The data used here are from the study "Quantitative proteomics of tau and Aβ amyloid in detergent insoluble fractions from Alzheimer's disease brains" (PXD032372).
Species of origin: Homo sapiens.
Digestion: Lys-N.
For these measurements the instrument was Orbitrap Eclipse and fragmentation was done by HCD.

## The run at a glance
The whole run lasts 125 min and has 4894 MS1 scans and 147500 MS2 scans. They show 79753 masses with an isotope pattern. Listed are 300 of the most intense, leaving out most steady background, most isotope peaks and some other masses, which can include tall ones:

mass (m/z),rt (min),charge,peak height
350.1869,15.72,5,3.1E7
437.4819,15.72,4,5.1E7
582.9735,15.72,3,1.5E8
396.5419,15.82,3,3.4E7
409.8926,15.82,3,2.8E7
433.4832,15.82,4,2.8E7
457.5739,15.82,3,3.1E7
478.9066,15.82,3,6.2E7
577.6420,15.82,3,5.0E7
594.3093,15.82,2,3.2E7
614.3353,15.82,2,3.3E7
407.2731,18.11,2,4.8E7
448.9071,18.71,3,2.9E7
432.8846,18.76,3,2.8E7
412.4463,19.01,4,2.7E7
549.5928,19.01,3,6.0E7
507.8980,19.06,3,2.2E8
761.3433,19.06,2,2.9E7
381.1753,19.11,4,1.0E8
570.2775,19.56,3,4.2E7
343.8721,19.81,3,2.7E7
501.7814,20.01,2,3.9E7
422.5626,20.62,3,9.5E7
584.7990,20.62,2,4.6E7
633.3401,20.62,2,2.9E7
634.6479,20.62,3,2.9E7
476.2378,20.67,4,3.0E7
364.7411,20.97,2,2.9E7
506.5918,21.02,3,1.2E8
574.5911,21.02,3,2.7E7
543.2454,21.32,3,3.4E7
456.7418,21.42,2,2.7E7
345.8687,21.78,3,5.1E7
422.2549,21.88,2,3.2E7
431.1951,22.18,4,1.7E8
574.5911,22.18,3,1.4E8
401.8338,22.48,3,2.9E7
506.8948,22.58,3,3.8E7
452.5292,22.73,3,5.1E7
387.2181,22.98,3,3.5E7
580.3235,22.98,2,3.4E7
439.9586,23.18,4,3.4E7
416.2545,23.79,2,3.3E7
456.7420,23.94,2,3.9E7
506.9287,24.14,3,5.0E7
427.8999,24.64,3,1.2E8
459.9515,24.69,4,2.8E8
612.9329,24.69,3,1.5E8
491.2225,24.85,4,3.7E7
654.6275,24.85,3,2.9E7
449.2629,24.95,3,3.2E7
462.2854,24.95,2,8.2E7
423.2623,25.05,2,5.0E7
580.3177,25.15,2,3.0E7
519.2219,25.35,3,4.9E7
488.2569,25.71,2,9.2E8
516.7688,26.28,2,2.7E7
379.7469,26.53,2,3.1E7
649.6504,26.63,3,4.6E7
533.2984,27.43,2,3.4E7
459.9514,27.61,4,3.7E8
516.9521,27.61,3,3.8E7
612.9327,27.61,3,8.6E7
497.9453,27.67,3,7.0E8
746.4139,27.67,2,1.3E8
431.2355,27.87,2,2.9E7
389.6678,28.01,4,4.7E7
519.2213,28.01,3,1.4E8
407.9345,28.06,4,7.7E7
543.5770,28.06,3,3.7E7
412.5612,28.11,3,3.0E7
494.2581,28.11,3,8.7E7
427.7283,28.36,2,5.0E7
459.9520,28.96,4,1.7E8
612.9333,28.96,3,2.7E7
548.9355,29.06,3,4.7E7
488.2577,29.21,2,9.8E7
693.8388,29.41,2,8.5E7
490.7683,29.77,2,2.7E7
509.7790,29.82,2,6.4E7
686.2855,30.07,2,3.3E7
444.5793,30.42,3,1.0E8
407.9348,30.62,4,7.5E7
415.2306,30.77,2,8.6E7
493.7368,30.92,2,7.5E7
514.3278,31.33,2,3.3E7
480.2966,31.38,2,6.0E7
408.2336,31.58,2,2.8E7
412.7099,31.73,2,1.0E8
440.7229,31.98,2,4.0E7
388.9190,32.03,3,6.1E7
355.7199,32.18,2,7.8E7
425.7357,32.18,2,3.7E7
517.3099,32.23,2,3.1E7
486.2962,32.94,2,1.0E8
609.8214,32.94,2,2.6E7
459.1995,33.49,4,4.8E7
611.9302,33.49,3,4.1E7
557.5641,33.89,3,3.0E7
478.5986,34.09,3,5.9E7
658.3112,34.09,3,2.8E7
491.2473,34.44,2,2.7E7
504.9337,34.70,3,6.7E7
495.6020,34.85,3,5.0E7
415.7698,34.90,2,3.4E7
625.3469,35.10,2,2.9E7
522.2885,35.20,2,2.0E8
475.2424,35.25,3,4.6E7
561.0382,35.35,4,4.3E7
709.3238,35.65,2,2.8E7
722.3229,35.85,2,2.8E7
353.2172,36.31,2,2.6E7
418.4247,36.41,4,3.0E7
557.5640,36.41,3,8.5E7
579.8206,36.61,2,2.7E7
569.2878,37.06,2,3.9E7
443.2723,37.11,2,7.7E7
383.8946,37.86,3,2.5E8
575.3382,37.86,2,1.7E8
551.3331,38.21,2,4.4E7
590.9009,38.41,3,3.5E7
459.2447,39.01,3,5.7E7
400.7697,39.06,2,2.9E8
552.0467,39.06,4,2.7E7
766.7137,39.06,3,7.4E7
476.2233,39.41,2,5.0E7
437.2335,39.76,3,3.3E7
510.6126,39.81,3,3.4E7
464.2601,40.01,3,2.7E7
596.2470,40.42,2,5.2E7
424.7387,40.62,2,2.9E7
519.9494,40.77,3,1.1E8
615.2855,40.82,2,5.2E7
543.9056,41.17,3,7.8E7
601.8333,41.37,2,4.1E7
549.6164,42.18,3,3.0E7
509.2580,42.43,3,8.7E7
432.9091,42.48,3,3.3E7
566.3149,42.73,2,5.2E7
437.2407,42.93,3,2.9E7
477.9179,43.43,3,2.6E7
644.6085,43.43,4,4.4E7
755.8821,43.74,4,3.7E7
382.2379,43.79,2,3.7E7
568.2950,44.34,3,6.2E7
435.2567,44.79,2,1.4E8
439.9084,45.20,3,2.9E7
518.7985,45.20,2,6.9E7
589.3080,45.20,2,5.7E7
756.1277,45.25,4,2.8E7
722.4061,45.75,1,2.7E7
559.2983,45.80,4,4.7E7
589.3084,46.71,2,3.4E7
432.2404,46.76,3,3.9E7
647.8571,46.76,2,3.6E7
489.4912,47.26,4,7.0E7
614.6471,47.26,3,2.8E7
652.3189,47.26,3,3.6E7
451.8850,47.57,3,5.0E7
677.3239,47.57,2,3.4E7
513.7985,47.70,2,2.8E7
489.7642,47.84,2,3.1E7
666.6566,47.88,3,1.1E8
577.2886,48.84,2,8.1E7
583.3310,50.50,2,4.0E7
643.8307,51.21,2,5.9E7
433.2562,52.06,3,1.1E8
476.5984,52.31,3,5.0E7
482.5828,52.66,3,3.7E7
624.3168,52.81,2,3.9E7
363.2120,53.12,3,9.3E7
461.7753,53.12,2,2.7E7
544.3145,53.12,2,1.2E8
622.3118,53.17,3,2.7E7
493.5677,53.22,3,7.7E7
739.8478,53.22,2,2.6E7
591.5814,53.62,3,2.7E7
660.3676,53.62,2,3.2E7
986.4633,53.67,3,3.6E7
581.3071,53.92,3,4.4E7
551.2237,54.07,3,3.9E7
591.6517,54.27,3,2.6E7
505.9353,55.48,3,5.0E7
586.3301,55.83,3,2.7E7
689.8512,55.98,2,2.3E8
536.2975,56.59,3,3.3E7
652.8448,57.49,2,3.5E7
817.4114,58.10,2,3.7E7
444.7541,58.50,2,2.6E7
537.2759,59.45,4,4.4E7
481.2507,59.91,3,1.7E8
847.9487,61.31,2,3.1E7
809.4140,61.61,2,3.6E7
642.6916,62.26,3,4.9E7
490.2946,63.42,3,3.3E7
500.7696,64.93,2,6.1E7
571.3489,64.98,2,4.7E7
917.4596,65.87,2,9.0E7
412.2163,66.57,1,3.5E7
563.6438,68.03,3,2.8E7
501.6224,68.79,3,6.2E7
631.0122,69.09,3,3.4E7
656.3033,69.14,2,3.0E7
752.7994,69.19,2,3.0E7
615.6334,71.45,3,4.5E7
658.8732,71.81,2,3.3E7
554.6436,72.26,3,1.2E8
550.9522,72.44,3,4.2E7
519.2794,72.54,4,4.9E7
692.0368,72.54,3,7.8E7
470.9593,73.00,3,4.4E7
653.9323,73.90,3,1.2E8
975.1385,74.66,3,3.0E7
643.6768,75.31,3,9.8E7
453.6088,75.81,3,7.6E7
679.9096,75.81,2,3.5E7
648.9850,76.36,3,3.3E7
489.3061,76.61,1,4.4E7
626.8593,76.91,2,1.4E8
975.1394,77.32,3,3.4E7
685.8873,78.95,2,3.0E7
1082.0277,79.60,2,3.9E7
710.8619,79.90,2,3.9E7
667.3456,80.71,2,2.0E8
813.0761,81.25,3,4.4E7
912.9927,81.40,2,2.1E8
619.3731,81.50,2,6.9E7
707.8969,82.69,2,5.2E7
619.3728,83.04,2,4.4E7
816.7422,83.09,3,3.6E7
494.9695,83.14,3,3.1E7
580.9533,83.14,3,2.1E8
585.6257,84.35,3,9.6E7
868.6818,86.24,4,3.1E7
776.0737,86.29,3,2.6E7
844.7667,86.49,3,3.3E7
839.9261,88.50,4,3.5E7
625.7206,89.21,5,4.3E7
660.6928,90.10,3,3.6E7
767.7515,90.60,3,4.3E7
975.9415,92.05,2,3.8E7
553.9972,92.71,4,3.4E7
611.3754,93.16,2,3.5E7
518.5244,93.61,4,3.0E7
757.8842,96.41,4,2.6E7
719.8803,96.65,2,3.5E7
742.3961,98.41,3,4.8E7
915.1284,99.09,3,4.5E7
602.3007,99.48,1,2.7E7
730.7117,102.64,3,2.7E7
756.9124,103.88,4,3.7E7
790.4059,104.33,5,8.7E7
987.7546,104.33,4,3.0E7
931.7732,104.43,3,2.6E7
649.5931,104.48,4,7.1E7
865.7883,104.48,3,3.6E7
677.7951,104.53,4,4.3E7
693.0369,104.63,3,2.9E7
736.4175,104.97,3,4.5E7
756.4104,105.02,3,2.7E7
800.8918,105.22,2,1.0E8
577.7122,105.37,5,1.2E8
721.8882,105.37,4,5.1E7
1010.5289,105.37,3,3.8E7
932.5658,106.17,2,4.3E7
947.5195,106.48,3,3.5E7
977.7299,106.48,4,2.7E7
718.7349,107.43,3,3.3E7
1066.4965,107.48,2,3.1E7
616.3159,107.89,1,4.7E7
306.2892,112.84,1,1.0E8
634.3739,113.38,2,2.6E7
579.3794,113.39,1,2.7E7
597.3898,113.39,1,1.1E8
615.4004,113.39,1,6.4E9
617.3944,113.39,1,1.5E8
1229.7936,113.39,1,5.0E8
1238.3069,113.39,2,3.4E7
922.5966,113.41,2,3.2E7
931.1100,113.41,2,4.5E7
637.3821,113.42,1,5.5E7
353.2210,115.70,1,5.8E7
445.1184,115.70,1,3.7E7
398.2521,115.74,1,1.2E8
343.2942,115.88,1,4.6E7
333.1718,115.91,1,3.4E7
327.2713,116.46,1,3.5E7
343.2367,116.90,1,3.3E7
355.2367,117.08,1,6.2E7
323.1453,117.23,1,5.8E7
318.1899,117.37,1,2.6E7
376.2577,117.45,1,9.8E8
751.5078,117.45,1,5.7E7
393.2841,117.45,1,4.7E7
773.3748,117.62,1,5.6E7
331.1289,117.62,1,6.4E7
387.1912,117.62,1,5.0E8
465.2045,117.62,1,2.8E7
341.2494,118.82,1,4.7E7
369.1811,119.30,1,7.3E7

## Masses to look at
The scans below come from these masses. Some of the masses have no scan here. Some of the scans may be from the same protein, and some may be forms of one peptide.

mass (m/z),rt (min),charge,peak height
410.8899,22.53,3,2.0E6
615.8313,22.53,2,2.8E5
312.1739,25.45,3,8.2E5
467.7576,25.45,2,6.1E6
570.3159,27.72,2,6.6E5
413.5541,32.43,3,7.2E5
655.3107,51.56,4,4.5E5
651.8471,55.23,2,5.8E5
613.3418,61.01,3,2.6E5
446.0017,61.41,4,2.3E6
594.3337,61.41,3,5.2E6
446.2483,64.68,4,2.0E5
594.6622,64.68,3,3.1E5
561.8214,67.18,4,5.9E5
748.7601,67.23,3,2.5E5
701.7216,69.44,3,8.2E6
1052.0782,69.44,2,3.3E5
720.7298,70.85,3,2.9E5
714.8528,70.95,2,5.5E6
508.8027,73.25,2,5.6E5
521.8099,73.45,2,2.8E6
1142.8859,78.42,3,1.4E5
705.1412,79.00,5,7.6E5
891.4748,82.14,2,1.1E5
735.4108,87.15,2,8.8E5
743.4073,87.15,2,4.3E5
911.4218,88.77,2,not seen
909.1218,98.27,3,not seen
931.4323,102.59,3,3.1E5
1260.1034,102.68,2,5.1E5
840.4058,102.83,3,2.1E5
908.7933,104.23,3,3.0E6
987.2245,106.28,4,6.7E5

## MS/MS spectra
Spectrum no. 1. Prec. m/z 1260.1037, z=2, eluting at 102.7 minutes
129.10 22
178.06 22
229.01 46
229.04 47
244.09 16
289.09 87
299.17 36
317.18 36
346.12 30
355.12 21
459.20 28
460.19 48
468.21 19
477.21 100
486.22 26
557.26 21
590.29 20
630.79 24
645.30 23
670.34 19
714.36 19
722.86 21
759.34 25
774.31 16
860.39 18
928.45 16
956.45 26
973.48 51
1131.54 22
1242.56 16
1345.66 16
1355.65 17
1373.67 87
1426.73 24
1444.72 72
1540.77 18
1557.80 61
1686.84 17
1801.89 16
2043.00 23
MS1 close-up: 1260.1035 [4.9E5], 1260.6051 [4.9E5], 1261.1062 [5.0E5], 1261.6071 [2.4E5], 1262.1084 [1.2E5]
Sequences that fit:
1) KWNTDNTLGTEIAIEDQIC(cam)QGL, probability 99%
Annotated peaks: internal DQ at 244.09, internal C(cam)Q at 289.09, y3-H2O at 299.17, y3 at 317.18, internal C(cam)QG at 346.12, y4-H2O at 459.20, y4-NH3 at 460.19, y4 at 477.21, internal IEDQ at 486.22, y5 at 590.29, b11++ at 630.79, b5 at 645.30, b13++ at 722.86, b6 at 759.34, b7 at 860.39, b8-NH3 at 956.45, b8 at 973.48, b10 at 1131.54, b11-H2O at 1242.56, b12-H2O at 1355.65, b12 at 1373.67, b13 at 1444.72, b14-NH3 at 1540.77, b14 at 1557.80, b15 at 1686.84, b16 at 1801.89, b18 at 2043.00

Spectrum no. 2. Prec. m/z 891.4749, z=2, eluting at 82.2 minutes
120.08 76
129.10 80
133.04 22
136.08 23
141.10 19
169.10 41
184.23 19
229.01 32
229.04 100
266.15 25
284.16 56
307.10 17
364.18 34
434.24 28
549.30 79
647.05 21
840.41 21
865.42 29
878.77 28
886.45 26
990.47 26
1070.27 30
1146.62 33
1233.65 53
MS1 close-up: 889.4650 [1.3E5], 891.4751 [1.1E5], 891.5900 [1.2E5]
Sequences that fit:
1) KQSSTPGSLFLSPPAPAP, probability 60%
2) another sequence or form, probability 40%
Annotated peaks: immonium F at 120.08, y2-H2O at 169.10, y3-H2O at 266.15, y3 at 284.16, internal PPAPA at 434.24, y6 at 549.30, b11 at 1146.62, b12 at 1233.65

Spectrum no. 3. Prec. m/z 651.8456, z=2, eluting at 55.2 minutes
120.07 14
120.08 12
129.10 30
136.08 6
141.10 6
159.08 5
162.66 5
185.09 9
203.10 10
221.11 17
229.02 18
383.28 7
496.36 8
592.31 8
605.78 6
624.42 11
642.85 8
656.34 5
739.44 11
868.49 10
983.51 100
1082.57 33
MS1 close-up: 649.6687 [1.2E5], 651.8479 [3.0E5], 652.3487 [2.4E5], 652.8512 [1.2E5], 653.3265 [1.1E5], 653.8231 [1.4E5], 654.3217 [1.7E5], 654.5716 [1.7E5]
Sequences that fit:
1) RIILQDEDVTT, probability 99%
Annotated peaks: y1 at 120.07, y2-H2O at 203.10, y2 at 221.11, b3 at 383.28, b4 at 496.36, b10++ at 592.31, b5 at 624.42, p-H2O++ at 642.85, b6 at 739.44, b7 at 868.49, b8 at 983.51, b9 at 1082.57

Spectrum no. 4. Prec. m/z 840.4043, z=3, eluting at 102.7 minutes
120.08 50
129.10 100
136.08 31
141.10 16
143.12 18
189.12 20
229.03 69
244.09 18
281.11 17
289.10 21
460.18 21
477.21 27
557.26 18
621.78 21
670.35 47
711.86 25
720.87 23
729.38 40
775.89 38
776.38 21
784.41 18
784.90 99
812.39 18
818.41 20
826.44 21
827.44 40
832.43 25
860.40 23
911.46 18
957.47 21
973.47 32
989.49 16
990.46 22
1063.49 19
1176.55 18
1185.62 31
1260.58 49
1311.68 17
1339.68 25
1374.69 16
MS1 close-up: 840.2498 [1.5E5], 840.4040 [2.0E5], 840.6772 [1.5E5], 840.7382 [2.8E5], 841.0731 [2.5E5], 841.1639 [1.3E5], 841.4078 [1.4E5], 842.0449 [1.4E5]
The same neutral mass as scan 1, in a different charge state and at about the same time. Shared peaks include that scan's b7, b8 and y4.
Sequences that fit:
1) KWNTDNTLGTEIAIEDQIC(cam)QGL, probability 60%
2) another sequence or form, probability 40%
Annotated peaks: y2 at 189.12, y4-NH3 at 460.18, y4 at 477.21, b10-H2O++ at 557.26, b11-H2O++ at 621.78, b7 at 860.40, b8 at 973.47, b11 at 1260.58

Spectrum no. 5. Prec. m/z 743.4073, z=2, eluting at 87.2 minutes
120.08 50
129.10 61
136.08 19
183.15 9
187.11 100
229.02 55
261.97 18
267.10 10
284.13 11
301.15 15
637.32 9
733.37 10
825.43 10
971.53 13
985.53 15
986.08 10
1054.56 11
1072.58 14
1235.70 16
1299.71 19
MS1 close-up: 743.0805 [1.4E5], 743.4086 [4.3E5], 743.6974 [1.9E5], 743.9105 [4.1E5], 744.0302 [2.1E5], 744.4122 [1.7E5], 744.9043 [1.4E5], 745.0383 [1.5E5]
Sequences that fit:
1) KNLINQM(ox)LTINPA, probability 90%
Annotated peaks: y2 at 187.11, y3-NH3 at 284.13, y3 at 301.15, b8 at 971.53, b9-H2O at 1054.56, b9 at 1072.58, b11-CH4SO at 1235.70, b11 at 1299.71

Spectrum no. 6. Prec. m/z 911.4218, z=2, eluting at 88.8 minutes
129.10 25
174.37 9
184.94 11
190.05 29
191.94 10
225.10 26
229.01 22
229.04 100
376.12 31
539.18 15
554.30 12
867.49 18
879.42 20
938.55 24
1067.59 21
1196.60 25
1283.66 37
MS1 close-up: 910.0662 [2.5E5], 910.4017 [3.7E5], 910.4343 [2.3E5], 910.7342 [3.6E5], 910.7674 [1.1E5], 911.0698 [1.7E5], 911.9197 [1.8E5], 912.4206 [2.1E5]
Sequences that fit:
1) (ac)-M(ox)EGYSEEASLLRHLE, probability 99%
Annotated peaks: b1 at 190.05, b3 at 376.12, b4 at 539.18, y4 at 554.30, p-CH4SO++ at 879.42, y8 at 938.55, y9 at 1067.59, y11 at 1283.66

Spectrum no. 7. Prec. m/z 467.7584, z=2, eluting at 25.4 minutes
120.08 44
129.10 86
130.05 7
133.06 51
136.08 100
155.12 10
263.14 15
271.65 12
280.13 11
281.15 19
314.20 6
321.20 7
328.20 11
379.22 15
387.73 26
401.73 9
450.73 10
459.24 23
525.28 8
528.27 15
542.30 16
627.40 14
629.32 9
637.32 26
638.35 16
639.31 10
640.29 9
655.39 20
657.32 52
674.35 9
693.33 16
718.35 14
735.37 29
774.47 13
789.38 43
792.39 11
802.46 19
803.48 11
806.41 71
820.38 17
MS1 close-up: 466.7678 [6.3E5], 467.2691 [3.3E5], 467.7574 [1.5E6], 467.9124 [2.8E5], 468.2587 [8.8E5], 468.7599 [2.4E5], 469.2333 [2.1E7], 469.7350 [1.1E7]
Sequences that fit:
1) KAARDIFN, probability 99%
Annotated peaks: immonium F at 120.08, y1 at 133.06, b5-NH3++ at 263.14, b5++ at 271.65, y2 at 280.13, b6++ at 328.20, b7++ at 401.73, p-NH3++ at 459.24, b5-NH3 at 525.28, b5 at 542.30, b6-NH3 at 638.35, b6 at 655.39, y6-NH3 at 718.35, y6 at 735.37, y7-NH3 at 789.38, y7 at 806.41

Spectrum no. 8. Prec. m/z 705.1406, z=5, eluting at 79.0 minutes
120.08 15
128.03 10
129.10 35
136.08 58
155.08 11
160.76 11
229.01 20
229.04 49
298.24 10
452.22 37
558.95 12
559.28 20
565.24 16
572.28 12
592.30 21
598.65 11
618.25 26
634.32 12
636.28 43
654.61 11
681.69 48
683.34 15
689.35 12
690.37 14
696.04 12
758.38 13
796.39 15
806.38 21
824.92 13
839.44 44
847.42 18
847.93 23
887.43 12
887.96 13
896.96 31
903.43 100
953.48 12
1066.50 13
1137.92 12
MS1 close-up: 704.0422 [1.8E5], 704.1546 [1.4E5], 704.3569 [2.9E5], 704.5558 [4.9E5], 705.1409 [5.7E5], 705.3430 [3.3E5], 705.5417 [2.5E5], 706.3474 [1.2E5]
Sequences that fit: not identified

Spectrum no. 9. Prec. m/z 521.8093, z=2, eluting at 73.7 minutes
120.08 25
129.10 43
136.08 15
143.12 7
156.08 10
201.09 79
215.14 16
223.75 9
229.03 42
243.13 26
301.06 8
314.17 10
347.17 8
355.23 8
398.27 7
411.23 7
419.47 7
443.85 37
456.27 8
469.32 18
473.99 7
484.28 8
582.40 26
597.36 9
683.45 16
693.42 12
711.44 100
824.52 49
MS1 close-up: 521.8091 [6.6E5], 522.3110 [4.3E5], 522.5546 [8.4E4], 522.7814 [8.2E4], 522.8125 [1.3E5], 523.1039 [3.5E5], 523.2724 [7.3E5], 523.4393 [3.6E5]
Sequences that fit:
1) KVGLALELEA, probability 99%
Annotated peaks: y2-H2O at 201.09, internal LE-CO at 215.14, internal LE at 243.13, y3-H2O at 314.17, internal GLAL at 355.23, b4 at 398.27, b5 at 469.32, b6 at 582.40, a7 at 683.45, b7-H2O at 693.42, b7 at 711.44, b8 at 824.52

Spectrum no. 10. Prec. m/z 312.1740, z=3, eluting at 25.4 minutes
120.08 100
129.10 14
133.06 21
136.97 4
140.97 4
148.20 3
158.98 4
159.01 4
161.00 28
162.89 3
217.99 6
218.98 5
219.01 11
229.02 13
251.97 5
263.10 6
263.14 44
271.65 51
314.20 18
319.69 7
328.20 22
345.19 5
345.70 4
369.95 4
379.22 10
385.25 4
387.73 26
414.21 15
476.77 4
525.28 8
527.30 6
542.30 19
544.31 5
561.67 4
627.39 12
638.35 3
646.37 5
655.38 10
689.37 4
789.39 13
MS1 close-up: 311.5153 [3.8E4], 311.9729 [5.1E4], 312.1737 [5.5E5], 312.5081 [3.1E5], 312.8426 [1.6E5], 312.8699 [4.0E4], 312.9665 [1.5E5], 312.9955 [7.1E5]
Same neutral mass as scan 7, in a different charge state and at about the same time. Recurring here: that scan's b5, b5++, b6, b6++ and y1.
Sequences that fit:
1) KAARDIFN, probability 90%
Annotated peaks: immonium F at 120.08, y1 at 133.06, y2-NH3 at 263.10, b5-NH3++ at 263.14, b5++ at 271.65, b6-NH3++ at 319.69, b6++ at 328.20, internal AARD at 414.21, b5-NH3 at 525.28, b5 at 542.30, a6 at 627.39, b6-NH3 at 638.35, b6 at 655.38, y7-NH3 at 789.39

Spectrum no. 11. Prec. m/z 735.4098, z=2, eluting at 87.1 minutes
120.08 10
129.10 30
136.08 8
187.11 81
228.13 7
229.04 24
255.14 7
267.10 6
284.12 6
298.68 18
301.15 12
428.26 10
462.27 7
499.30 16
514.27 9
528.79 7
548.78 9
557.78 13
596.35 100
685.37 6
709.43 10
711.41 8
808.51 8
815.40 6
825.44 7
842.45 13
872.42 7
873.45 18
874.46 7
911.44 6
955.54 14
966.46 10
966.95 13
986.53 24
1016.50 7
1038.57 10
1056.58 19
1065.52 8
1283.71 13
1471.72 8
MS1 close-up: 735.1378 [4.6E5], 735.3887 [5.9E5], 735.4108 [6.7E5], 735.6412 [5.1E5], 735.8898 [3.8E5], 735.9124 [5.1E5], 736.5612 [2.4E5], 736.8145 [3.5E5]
Compared with scan 5, the neutral mass is about 15.99 Da lighter. Recurring here: that scan's y2 and y3. Shifted by that mass: scan 5's b8 to 955.54, b9 to 1056.58, b11 to 1283.71.
Sequences that fit:
1) KNLINQMLTINPA, probability 99%
Annotated peaks: y2 at 187.11, y3-NH3 at 284.12, y3 at 301.15, b9++ at 528.79, b6 at 711.41, b7 at 842.45, b8 at 955.54, b9-H2O at 1038.57, b9 at 1056.58, b11 at 1283.71
Probable co-eluting peptide: KGYLGPEQLPDC(cam)LKGC(cam)DVVVIPAGVPR/4 at m/z 735.14, with y4 at 428.26, b4 at 462.27, y5 at 499.30, y6 at 596.35, y7 at 709.43, b8 at 873.45, b9 at 986.53, b13 at 1471.72

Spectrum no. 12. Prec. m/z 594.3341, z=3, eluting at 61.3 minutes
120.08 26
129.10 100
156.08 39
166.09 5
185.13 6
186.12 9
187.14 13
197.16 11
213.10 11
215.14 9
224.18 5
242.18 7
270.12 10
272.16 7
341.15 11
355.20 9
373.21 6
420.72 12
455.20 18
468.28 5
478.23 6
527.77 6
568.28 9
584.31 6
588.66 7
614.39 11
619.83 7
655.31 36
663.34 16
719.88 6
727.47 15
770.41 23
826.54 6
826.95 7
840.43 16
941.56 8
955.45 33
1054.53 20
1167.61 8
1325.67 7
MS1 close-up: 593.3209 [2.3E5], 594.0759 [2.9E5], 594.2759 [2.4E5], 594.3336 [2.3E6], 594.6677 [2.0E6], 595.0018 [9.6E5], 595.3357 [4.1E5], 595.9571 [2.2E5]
Sequences that fit:
1) KLTLSALVDGKSINAGGH, probability 99%
Annotated peaks: y1 at 156.08, internal AL at 185.13, internal GK at 186.12, internal LT-CO at 187.14, y2 at 213.10, internal LT at 215.14, b2-H2O at 224.18, b2 at 242.18, y3 at 270.12, internal LSA at 272.16, y4 at 341.15, internal TLSA at 373.21, y9++ at 420.72, y5 at 455.20, y10++ at 478.23, y11++ at 527.77, y6 at 568.28, y12++ at 584.31, p-NH3+++ at 588.66, b6 at 614.39, y13++ at 619.83, y7 at 655.31, y14++ at 663.34, y15++ at 719.88, b7 at 727.47, y16++ at 770.41, b8 at 826.54, y17++ at 826.95, y9 at 840.43, b9 at 941.56, y10 at 955.45, y11 at 1054.53, y12 at 1167.61, y14 at 1325.67

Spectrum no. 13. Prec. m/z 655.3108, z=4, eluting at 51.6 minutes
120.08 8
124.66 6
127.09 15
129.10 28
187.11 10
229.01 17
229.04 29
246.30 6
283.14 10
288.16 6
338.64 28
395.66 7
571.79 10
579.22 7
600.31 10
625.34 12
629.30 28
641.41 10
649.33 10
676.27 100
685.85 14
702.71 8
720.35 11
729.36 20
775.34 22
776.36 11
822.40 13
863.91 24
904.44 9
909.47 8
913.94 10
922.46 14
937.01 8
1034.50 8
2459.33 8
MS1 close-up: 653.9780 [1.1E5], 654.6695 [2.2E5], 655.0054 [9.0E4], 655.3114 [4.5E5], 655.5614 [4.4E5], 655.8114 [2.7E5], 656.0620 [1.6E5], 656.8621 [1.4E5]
Sequences that fit:
1) KSRQPSGAGLC(cam)DISEGTVVPEDRC(cam), probability 90%
Annotated peaks: y5++ at 338.64, b11++ at 571.79, y4 at 579.22, b12++ at 629.30, y5 at 676.27, b13++ at 685.85, b14-H2O++ at 720.35, b14++ at 729.36, y6 at 775.34, b16++ at 822.40, b17-H2O++ at 863.91, b18-NH3++ at 913.94, b18++ at 922.46

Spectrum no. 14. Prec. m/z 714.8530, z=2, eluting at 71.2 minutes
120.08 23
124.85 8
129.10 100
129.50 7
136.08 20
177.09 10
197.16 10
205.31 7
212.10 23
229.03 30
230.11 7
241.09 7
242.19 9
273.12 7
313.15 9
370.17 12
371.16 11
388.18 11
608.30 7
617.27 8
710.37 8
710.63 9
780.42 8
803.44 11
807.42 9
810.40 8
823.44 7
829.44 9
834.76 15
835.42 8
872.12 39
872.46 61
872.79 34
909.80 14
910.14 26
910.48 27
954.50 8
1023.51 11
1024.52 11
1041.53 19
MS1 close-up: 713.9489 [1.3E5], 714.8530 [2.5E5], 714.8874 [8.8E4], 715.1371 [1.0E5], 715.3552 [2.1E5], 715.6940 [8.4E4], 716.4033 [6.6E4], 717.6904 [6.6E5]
Sequences that fit:
1) KLTFDTTFSPNTG, probability 90%
Annotated peaks: immonium F at 120.08, y2 at 177.09, b2 at 242.19, y3-H2O at 273.12, internal PNT at 313.15, y4-H2O at 370.17, y4-NH3 at 371.16, y4 at 388.18, b7 at 807.42, b8 at 954.50, b9-H2O at 1023.51, b9-NH3 at 1024.52, b9 at 1041.53

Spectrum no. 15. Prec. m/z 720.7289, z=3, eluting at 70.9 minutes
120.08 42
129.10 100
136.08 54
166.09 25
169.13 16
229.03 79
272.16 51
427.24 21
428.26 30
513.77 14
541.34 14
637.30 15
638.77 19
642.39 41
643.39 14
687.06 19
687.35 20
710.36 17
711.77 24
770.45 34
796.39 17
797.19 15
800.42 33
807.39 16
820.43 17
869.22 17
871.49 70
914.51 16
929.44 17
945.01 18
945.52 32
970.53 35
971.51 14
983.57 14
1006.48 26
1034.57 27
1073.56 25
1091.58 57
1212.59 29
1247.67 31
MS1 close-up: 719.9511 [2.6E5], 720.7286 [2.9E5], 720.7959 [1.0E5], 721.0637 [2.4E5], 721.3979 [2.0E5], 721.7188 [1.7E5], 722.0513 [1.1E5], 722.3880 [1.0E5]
Sequences that fit: none found

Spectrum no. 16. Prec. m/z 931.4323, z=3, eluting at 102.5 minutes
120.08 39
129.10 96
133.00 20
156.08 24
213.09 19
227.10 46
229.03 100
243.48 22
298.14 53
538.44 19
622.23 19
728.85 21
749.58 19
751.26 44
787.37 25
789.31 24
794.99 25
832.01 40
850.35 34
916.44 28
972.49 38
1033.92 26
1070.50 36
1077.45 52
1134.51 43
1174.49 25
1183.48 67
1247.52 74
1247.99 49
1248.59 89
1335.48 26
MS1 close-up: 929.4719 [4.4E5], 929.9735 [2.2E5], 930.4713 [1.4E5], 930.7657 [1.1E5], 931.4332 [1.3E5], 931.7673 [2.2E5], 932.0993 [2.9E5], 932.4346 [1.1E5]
Sequences that fit:
1) KIC(cam)DPGLTSFEPEALGNLVEGM(ox)DFH, probability 90%
Annotated peaks: immonium F at 120.08, y1 at 156.08, internal PEA at 298.14, y5 at 622.23, b13-H2O++ at 728.85, y6 at 751.26, y7 at 850.35, b9 at 972.49, y9 at 1077.45, y10 at 1134.51, b11 at 1248.59

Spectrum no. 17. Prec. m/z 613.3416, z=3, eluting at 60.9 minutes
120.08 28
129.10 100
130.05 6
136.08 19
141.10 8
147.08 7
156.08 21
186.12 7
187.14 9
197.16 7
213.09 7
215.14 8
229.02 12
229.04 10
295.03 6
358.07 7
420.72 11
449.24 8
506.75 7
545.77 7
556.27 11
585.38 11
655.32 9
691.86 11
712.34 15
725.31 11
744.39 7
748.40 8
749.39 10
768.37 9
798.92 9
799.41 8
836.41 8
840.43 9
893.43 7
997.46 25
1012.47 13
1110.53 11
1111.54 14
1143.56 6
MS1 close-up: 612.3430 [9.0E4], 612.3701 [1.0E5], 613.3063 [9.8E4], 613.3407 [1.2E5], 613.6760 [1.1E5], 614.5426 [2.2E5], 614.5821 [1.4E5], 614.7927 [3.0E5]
Relative to scan 12, the neutral mass is about 57.02 Da heavier. Shared peaks include that scan's y1, y7, y9 and y9++. Moved by the same mass, divided by the ion's charge: that scan's y10 to 1012.47, y10++ to 506.75, y11 to 1111.54, y11++ to 556.27, y14++ to 691.86.
Sequences that fit:
1) KLTLSALVD(cam)GKSINAGGH, probability 50%
2) KLTLSALVDGK(cam)SINAGGH, probability 20%
3) another sequence or form, probability 30%
These differ only in where the modification sits.
Annotated peaks, assuming the first: y1 at 156.08, y9++ at 420.72, y10++ at 506.75, y11++ at 556.27, y7 at 655.32, y14++ at 691.86, y15++ at 748.40, y16++ at 798.92, y9 at 840.43, y10 at 1012.47, y11 at 1111.54

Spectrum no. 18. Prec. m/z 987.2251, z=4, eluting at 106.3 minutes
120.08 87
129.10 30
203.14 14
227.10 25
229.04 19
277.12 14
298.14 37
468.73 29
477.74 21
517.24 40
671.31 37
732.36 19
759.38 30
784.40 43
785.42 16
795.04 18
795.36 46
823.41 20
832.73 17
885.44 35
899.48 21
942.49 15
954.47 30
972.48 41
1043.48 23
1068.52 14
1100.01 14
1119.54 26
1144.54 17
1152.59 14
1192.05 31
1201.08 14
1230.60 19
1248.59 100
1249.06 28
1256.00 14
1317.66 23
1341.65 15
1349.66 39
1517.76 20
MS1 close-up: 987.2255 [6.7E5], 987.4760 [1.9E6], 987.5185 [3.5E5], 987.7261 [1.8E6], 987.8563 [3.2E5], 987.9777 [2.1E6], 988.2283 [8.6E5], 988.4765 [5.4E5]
Sequences that fit:
1) KIC(cam)DPGLTSFEPEALGNLVEGM(ox)DFHRFYFENLLA, probability 90%
Annotated peaks: immonium F at 120.08, y2 at 203.14, internal EP at 227.10, internal FE at 277.12, internal PEA at 298.14, b9-H2O++ at 477.74, b4 at 517.24, b6 at 671.31, b7 at 784.40, b8 at 885.44, b9-H2O at 954.47, b9 at 972.48, b10 at 1119.54, y19++ at 1144.54, y20++ at 1201.08, b11 at 1248.59, y23++ at 1349.66

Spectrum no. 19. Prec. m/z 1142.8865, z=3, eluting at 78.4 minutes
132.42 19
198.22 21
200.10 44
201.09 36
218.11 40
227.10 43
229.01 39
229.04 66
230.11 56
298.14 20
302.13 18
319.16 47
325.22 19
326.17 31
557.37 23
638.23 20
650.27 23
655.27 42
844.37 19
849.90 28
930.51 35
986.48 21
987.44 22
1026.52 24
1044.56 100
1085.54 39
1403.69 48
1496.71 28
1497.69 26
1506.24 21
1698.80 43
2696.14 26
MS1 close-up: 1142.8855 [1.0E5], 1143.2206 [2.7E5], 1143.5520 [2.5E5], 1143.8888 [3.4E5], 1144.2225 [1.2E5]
Sequences that fit:
1) KTLTLNC(cam)VNPENENAPEVPVKGLDC(cam)DTVTQA, probability 60%
2) another sequence or form, probability 40%
Annotated peaks: y2-H2O at 200.10, y2-NH3 at 201.09, y2 at 218.11, internal PE at 227.10, internal TQ at 230.11, y3-NH3 at 302.13, y3 at 319.16, b3-H2O at 325.22, internal PEV at 326.17, b5 at 557.37, internal PENENA at 655.27, b15++ at 849.90, b8 at 930.51, b9 at 1044.56, y13 at 1403.69, b13-NH3 at 1496.71, b15 at 1698.80

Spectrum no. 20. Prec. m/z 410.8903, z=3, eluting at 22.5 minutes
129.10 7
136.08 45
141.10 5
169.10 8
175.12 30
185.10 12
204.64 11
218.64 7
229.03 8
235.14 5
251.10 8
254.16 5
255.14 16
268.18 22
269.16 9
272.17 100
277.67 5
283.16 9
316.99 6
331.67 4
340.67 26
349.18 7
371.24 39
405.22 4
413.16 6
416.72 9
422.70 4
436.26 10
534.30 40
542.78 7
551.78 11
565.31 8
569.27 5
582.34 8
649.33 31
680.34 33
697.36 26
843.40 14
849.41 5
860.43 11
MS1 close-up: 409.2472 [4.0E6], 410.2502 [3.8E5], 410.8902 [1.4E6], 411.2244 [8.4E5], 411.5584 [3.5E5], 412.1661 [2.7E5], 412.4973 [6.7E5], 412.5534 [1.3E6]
Sequences that fit:
1) KRPAEDYVPR, probability 99%
Annotated peaks: immonium Y at 136.08, internal PA-CO at 141.10, internal PA at 169.10, y1 at 175.12, b4-NH3++ at 218.64, y2-H2O at 254.16, y2-NH3 at 255.14, b2-NH3 at 268.18, y2 at 272.17, b5-NH3++ at 283.16, b6-NH3++ at 340.67, b6++ at 349.18, y3 at 371.24, p-NH3+++ at 405.22, internal PAED at 413.16, b4-NH3 at 436.26, y4 at 534.30, y9-H2O++ at 542.78, y9++ at 551.78, b5-NH3 at 565.31, b5 at 582.34, y5 at 649.33, b6-NH3 at 680.34, b6 at 697.36, b7-NH3 at 843.40, y7 at 849.41, b7 at 860.43

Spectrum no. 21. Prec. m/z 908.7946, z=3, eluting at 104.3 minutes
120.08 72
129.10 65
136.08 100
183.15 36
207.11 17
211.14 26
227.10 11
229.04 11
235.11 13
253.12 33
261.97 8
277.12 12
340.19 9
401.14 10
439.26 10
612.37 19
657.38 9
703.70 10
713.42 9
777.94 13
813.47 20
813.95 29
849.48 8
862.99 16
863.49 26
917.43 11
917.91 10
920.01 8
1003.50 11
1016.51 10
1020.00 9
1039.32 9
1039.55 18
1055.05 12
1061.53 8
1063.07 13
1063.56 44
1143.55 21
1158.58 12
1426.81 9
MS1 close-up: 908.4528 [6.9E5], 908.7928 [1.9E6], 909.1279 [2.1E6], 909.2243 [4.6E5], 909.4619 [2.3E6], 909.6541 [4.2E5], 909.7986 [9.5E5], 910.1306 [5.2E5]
Sequences that fit:
1) KQEIIKTTEQLIEAVNNGDFEAYA, probability 90%
Annotated peaks: b2-H2O++ at 120.08, immonium Y at 136.08, y2-H2O at 235.11, y2 at 253.12, internal NNGD at 401.14, b5 at 612.37, b12++ at 713.42, b13++ at 777.94, b15++ at 862.99, b15++ M+1 at 863.49, b16++ at 920.01, b19++ at 1063.07

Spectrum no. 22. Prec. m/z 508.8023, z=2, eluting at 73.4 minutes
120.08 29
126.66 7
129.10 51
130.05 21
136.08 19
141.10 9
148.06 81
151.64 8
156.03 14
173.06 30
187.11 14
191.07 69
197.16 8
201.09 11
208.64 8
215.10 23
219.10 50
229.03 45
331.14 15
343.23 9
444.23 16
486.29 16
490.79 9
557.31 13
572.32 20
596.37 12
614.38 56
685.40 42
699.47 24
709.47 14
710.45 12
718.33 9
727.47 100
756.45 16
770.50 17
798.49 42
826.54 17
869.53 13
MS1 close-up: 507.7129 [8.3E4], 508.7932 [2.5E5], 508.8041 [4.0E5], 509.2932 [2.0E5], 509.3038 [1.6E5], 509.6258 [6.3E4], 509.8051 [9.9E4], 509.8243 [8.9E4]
Relative to scan 12, this peptide measures about 764.39 Da lighter. Recurring here: that scan's b6, b7 and b8. Moved by the same mass: that scan's y10 to 191.07 (y2 here).
Sequences that fit:
1) KLTLSALVDG, probability 90%
Annotated peaks: y2-H2O at 173.06, y2 at 191.07, b3 at 343.23, b6-H2O at 596.37, b6 at 614.38, a7 at 699.47, b7-NH3 at 710.45, b7 at 727.47, b8 at 826.54

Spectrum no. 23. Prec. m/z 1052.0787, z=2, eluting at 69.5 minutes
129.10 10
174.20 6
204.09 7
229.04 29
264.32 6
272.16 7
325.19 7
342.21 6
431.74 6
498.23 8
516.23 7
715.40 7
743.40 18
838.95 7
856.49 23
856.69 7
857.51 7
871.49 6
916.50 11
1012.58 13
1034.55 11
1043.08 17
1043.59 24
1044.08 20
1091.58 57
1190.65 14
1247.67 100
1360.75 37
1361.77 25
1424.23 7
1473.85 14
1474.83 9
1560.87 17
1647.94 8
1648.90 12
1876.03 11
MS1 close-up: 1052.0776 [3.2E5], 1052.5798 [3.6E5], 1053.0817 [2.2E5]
Sequences that fit:
1) KVNNSSLIGVGYTQTLRPGV, probability 99%
Annotated peaks: y3 at 272.16, b3-NH3 at 325.19, b3 at 342.21, b7 at 743.40, b8 at 856.49, b17++ at 916.50, b10 at 1012.58, y9 at 1034.55, p-H2O++ at 1043.08, p-H2O++ M+1 at 1043.59, y10 at 1091.58, y11 at 1190.65, y12 at 1247.67, y13 at 1360.75, y14 at 1473.85, y15 at 1560.87

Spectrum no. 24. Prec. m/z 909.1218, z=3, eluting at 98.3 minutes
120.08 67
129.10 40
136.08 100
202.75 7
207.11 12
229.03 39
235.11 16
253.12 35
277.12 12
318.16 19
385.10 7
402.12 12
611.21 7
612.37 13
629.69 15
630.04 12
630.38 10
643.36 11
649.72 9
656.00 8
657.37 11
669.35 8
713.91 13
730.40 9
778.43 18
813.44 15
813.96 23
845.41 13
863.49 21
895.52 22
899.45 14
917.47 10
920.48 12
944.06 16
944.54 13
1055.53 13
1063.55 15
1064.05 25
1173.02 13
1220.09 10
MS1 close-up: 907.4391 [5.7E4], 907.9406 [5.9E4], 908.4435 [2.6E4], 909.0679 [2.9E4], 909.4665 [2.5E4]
Relative to scan 21, the neutral mass is about 0.98 Da heavier. The peaks in common include scan 21's b5 and y2. Moved by the same mass, divided by the ion's charge: scan 21's b12++ to 713.91, b13++ to 778.43, b15++ to 863.49, b19++ to 1063.55.
Sequences that fit:
1) KQEIIKTTEQ(deam)LIEAVNNGDFEAYA, probability 75%
2) KQ(deam)EIIKTTEQLIEAVNNGDFEAYA, probability 5%
3) another sequence or form, probability 20%
These differ only in where the modification sits.
Annotated peaks, assuming the first: b2-H2O++ at 120.08, immonium Y at 136.08, y2-H2O at 235.11, y2 at 253.12, internal FE at 277.12, b5 at 612.37, b11++ at 657.37, b12++ at 713.91, b13++ at 778.43, b14++ at 813.96, b15++ at 863.49, b19++ at 1063.55, b19++ M+1 at 1064.05

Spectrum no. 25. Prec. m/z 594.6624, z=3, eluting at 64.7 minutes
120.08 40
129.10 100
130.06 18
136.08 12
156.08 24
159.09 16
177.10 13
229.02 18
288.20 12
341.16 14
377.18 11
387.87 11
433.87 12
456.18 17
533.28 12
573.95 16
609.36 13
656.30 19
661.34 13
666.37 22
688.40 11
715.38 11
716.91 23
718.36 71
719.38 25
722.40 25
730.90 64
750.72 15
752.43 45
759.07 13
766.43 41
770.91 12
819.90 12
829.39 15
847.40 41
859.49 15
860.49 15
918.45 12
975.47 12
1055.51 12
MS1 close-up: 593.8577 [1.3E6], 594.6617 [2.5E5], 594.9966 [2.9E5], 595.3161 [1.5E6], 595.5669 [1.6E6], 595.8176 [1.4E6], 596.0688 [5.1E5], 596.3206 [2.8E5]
Compared with scan 12, the neutral mass is about 0.98 Da heavier. Shared peaks include scan 12's y1 and y4. Moved by the same mass, divided by the ion's charge: scan 12's y5 to 456.18, y7 to 656.30, y11 to 1055.51, y16++ to 770.91.
Sequences that fit:
1) KLTLSALVDGKSIN(deam)AGGH, probability 90%
Annotated peaks: y1 at 156.08, y4 at 341.16, y5 at 456.18, y7 at 656.30, y16++ at 770.91, y11 at 1055.51

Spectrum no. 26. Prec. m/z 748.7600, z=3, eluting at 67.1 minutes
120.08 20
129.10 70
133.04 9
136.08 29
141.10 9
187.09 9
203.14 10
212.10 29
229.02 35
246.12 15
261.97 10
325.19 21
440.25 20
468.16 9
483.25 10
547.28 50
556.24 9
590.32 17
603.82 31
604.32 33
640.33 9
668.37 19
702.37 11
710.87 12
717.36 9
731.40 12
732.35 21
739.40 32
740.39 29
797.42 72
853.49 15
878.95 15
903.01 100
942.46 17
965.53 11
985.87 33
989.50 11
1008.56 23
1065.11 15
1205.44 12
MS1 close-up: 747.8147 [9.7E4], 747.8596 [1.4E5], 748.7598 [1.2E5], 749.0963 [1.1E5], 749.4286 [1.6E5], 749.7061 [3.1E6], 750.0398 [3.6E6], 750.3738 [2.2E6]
Sequences that fit:
1) KVSPRAASPAKPSSLDLVPNLP, probability 60%
2) another sequence or form, probability 40%
Annotated peaks: y3-H2O at 325.19, y4 at 440.25, b17++ at 853.49, b18++ at 903.01, y19++ at 965.53, b20++ at 1008.56, b21++ at 1065.11

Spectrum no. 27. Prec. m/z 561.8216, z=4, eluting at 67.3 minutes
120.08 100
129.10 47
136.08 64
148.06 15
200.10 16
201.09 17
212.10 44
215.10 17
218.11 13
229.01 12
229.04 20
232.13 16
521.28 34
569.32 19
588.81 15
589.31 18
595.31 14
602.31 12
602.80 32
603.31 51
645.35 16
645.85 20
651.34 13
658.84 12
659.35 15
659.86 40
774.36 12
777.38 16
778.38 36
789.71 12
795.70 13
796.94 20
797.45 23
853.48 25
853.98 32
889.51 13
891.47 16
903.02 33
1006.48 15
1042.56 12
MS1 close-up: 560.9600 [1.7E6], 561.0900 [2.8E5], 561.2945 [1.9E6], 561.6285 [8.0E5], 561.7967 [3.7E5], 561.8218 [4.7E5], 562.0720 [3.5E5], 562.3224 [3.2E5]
Sequences that fit:
1) KVSPRAASPAKPSSLDLVPNLP, probability 60%
2) another sequence or form, probability 40%
Annotated peaks: b17+++ at 569.32, b16++ at 796.94, b8 at 797.45, b17++ at 853.48, b17++ M+1 at 853.98, b18++ at 903.02

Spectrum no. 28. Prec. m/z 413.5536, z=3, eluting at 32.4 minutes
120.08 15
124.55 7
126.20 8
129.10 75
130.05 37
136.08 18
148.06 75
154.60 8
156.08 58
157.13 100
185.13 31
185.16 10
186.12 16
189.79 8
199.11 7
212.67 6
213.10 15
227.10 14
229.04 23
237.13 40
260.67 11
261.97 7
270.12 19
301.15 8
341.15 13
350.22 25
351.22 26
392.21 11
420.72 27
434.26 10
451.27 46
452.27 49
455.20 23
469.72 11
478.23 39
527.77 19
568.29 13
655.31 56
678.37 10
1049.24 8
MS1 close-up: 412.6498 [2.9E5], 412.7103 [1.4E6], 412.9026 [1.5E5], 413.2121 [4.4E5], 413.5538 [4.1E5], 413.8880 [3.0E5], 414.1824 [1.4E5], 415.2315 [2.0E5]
Relative to scan 12, this peptide measures about 542.34 Da lighter. Recurring here: that scan's y3, y4, y5, y6, y7, y9++, y10++ and y11++. Moved by the same mass: that scan's b7 to 185.13 (b2 here).
Sequences that fit:
1) ALVDGKSINAGGH, probability 99%
Annotated peaks: y1 at 156.08, a2 at 157.13, b2 at 185.13, internal GK at 186.12, y2 at 213.10, y3 at 270.12, internal DGK at 301.15, y4 at 341.15, y8++ at 392.21, y9++ at 420.72, y5 at 455.20, y10-NH3++ at 469.72, y10++ at 478.23, y11++ at 527.77, y6 at 568.29, y7 at 655.31

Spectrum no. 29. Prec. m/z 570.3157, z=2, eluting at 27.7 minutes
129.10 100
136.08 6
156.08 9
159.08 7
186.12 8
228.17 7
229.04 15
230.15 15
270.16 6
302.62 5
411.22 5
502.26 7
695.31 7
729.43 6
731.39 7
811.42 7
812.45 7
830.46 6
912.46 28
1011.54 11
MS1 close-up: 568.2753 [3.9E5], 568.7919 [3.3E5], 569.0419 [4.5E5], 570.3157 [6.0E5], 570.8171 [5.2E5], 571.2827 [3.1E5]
Sequences that fit:
1) KVTGTLETKY, probability 99%
Annotated peaks: immonium Y at 136.08, b2 at 228.17, y3 at 411.22, b7 at 729.43, y7 at 811.42, b8-H2O at 812.45, b8 at 830.46, y8 at 912.46, y9 at 1011.54

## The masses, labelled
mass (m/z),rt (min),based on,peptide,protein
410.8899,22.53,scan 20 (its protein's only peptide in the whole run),KRPAEDYVPR,TCEAL5 (or a close relative) (rests on one peptide)
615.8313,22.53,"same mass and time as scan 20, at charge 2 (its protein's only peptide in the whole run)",KRPAEDYVPR,TCEAL5 (or a close relative) (rests on one peptide)
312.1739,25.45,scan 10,KAARDIFN,VDAC2
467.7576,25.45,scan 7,KAARDIFN,VDAC2
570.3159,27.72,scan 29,KVTGTLETKY,VDAC2
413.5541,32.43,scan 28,ALVDGKSINAGGH,VDAC2
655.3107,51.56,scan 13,KSRQPSGAGLC(cam)DISEGTVVPEDRC(cam),STXBP5
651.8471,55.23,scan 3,RIILQDEDVTT,PLXNA1 (or a close relative)
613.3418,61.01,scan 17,KLTLSALVD(cam)GKSINAGGH (uncertain),"VDAC2, if the peptide is right"
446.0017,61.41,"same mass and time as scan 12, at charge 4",KLTLSALVDGKSINAGGH,VDAC2
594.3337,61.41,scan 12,KLTLSALVDGKSINAGGH,VDAC2
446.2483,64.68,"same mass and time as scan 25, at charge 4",KLTLSALVDGKSIN(deam)AGGH,VDAC2
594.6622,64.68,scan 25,KLTLSALVDGKSIN(deam)AGGH,VDAC2
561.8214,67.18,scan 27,KVSPRAASPAKPSSLDLVPNLP (uncertain),"SYNPO, if the peptide is right"
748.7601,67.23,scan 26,KVSPRAASPAKPSSLDLVPNLP (uncertain),"SYNPO, if the peptide is right"
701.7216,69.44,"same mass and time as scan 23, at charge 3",KVNNSSLIGVGYTQTLRPGV,VDAC2
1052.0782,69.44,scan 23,KVNNSSLIGVGYTQTLRPGV,VDAC2
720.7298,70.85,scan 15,unknown,-
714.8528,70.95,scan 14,KLTFDTTFSPNTG,VDAC2
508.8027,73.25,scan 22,KLTLSALVDG,VDAC2
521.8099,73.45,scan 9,KVGLALELEA,VDAC2
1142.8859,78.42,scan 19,KTLTLNC(cam)VNPENENAPEVPVKGLDC(cam)DTVTQA (uncertain),"PLXNA1, if the peptide is right"
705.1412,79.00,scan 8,unknown,-
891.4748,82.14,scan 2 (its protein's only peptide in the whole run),KQSSTPGSLFLSPPAPAP (uncertain),"WNK1, if the peptide is right (rests on one peptide)"
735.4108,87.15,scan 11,KNLINQMLTINPA,CAMK2B (or a close relative)
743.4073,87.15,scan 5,KNLINQM(ox)LTINPA,CAMK2B (or a close relative)
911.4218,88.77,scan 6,(ac)-M(ox)EGYSEEASLLRHLE,SYNPO
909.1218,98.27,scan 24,KQEIIKTTEQ(deam)LIEAVNNGDFEAYA (uncertain),"CAMK2B, if the peptide is right"
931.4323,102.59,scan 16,KIC(cam)DPGLTSFEPEALGNLVEGM(ox)DFH,CAMK2B (or a close relative)
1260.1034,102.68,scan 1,KWNTDNTLGTEIAIEDQIC(cam)QGL,VDAC2
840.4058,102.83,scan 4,KWNTDNTLGTEIAIEDQIC(cam)QGL (uncertain),"VDAC2, if the peptide is right"
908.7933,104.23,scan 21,KQEIIKTTEQLIEAVNNGDFEAYA,CAMK2B
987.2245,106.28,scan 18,KIC(cam)DPGLTSFEPEALGNLVEGM(ox)DFHRFYFENLLA,CAMK2B

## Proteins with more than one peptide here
- Scans 1, 7, 9, 10, 12, 14, 22, 23, 25, 28 and 29: 9 peptides of Non-selective voltage-gated ion channel VDAC2 (VDAC2, P45880). These scans cover residues 23-30, 64-73, 85-119 and 247-294 of its 294 residues. Scans 4 and 17 may belong here too.
- Scans 5, 11, 16, 18 and 21: 4 peptides of Calcium/calmodulin-dependent protein kinase type II subunit beta (CAMK2B, Q13554). These scans cover residues 246-258 and 535-592 of its 666 residues. 2 of the peptides could also come from a close relative. Scan 24 may belong here too.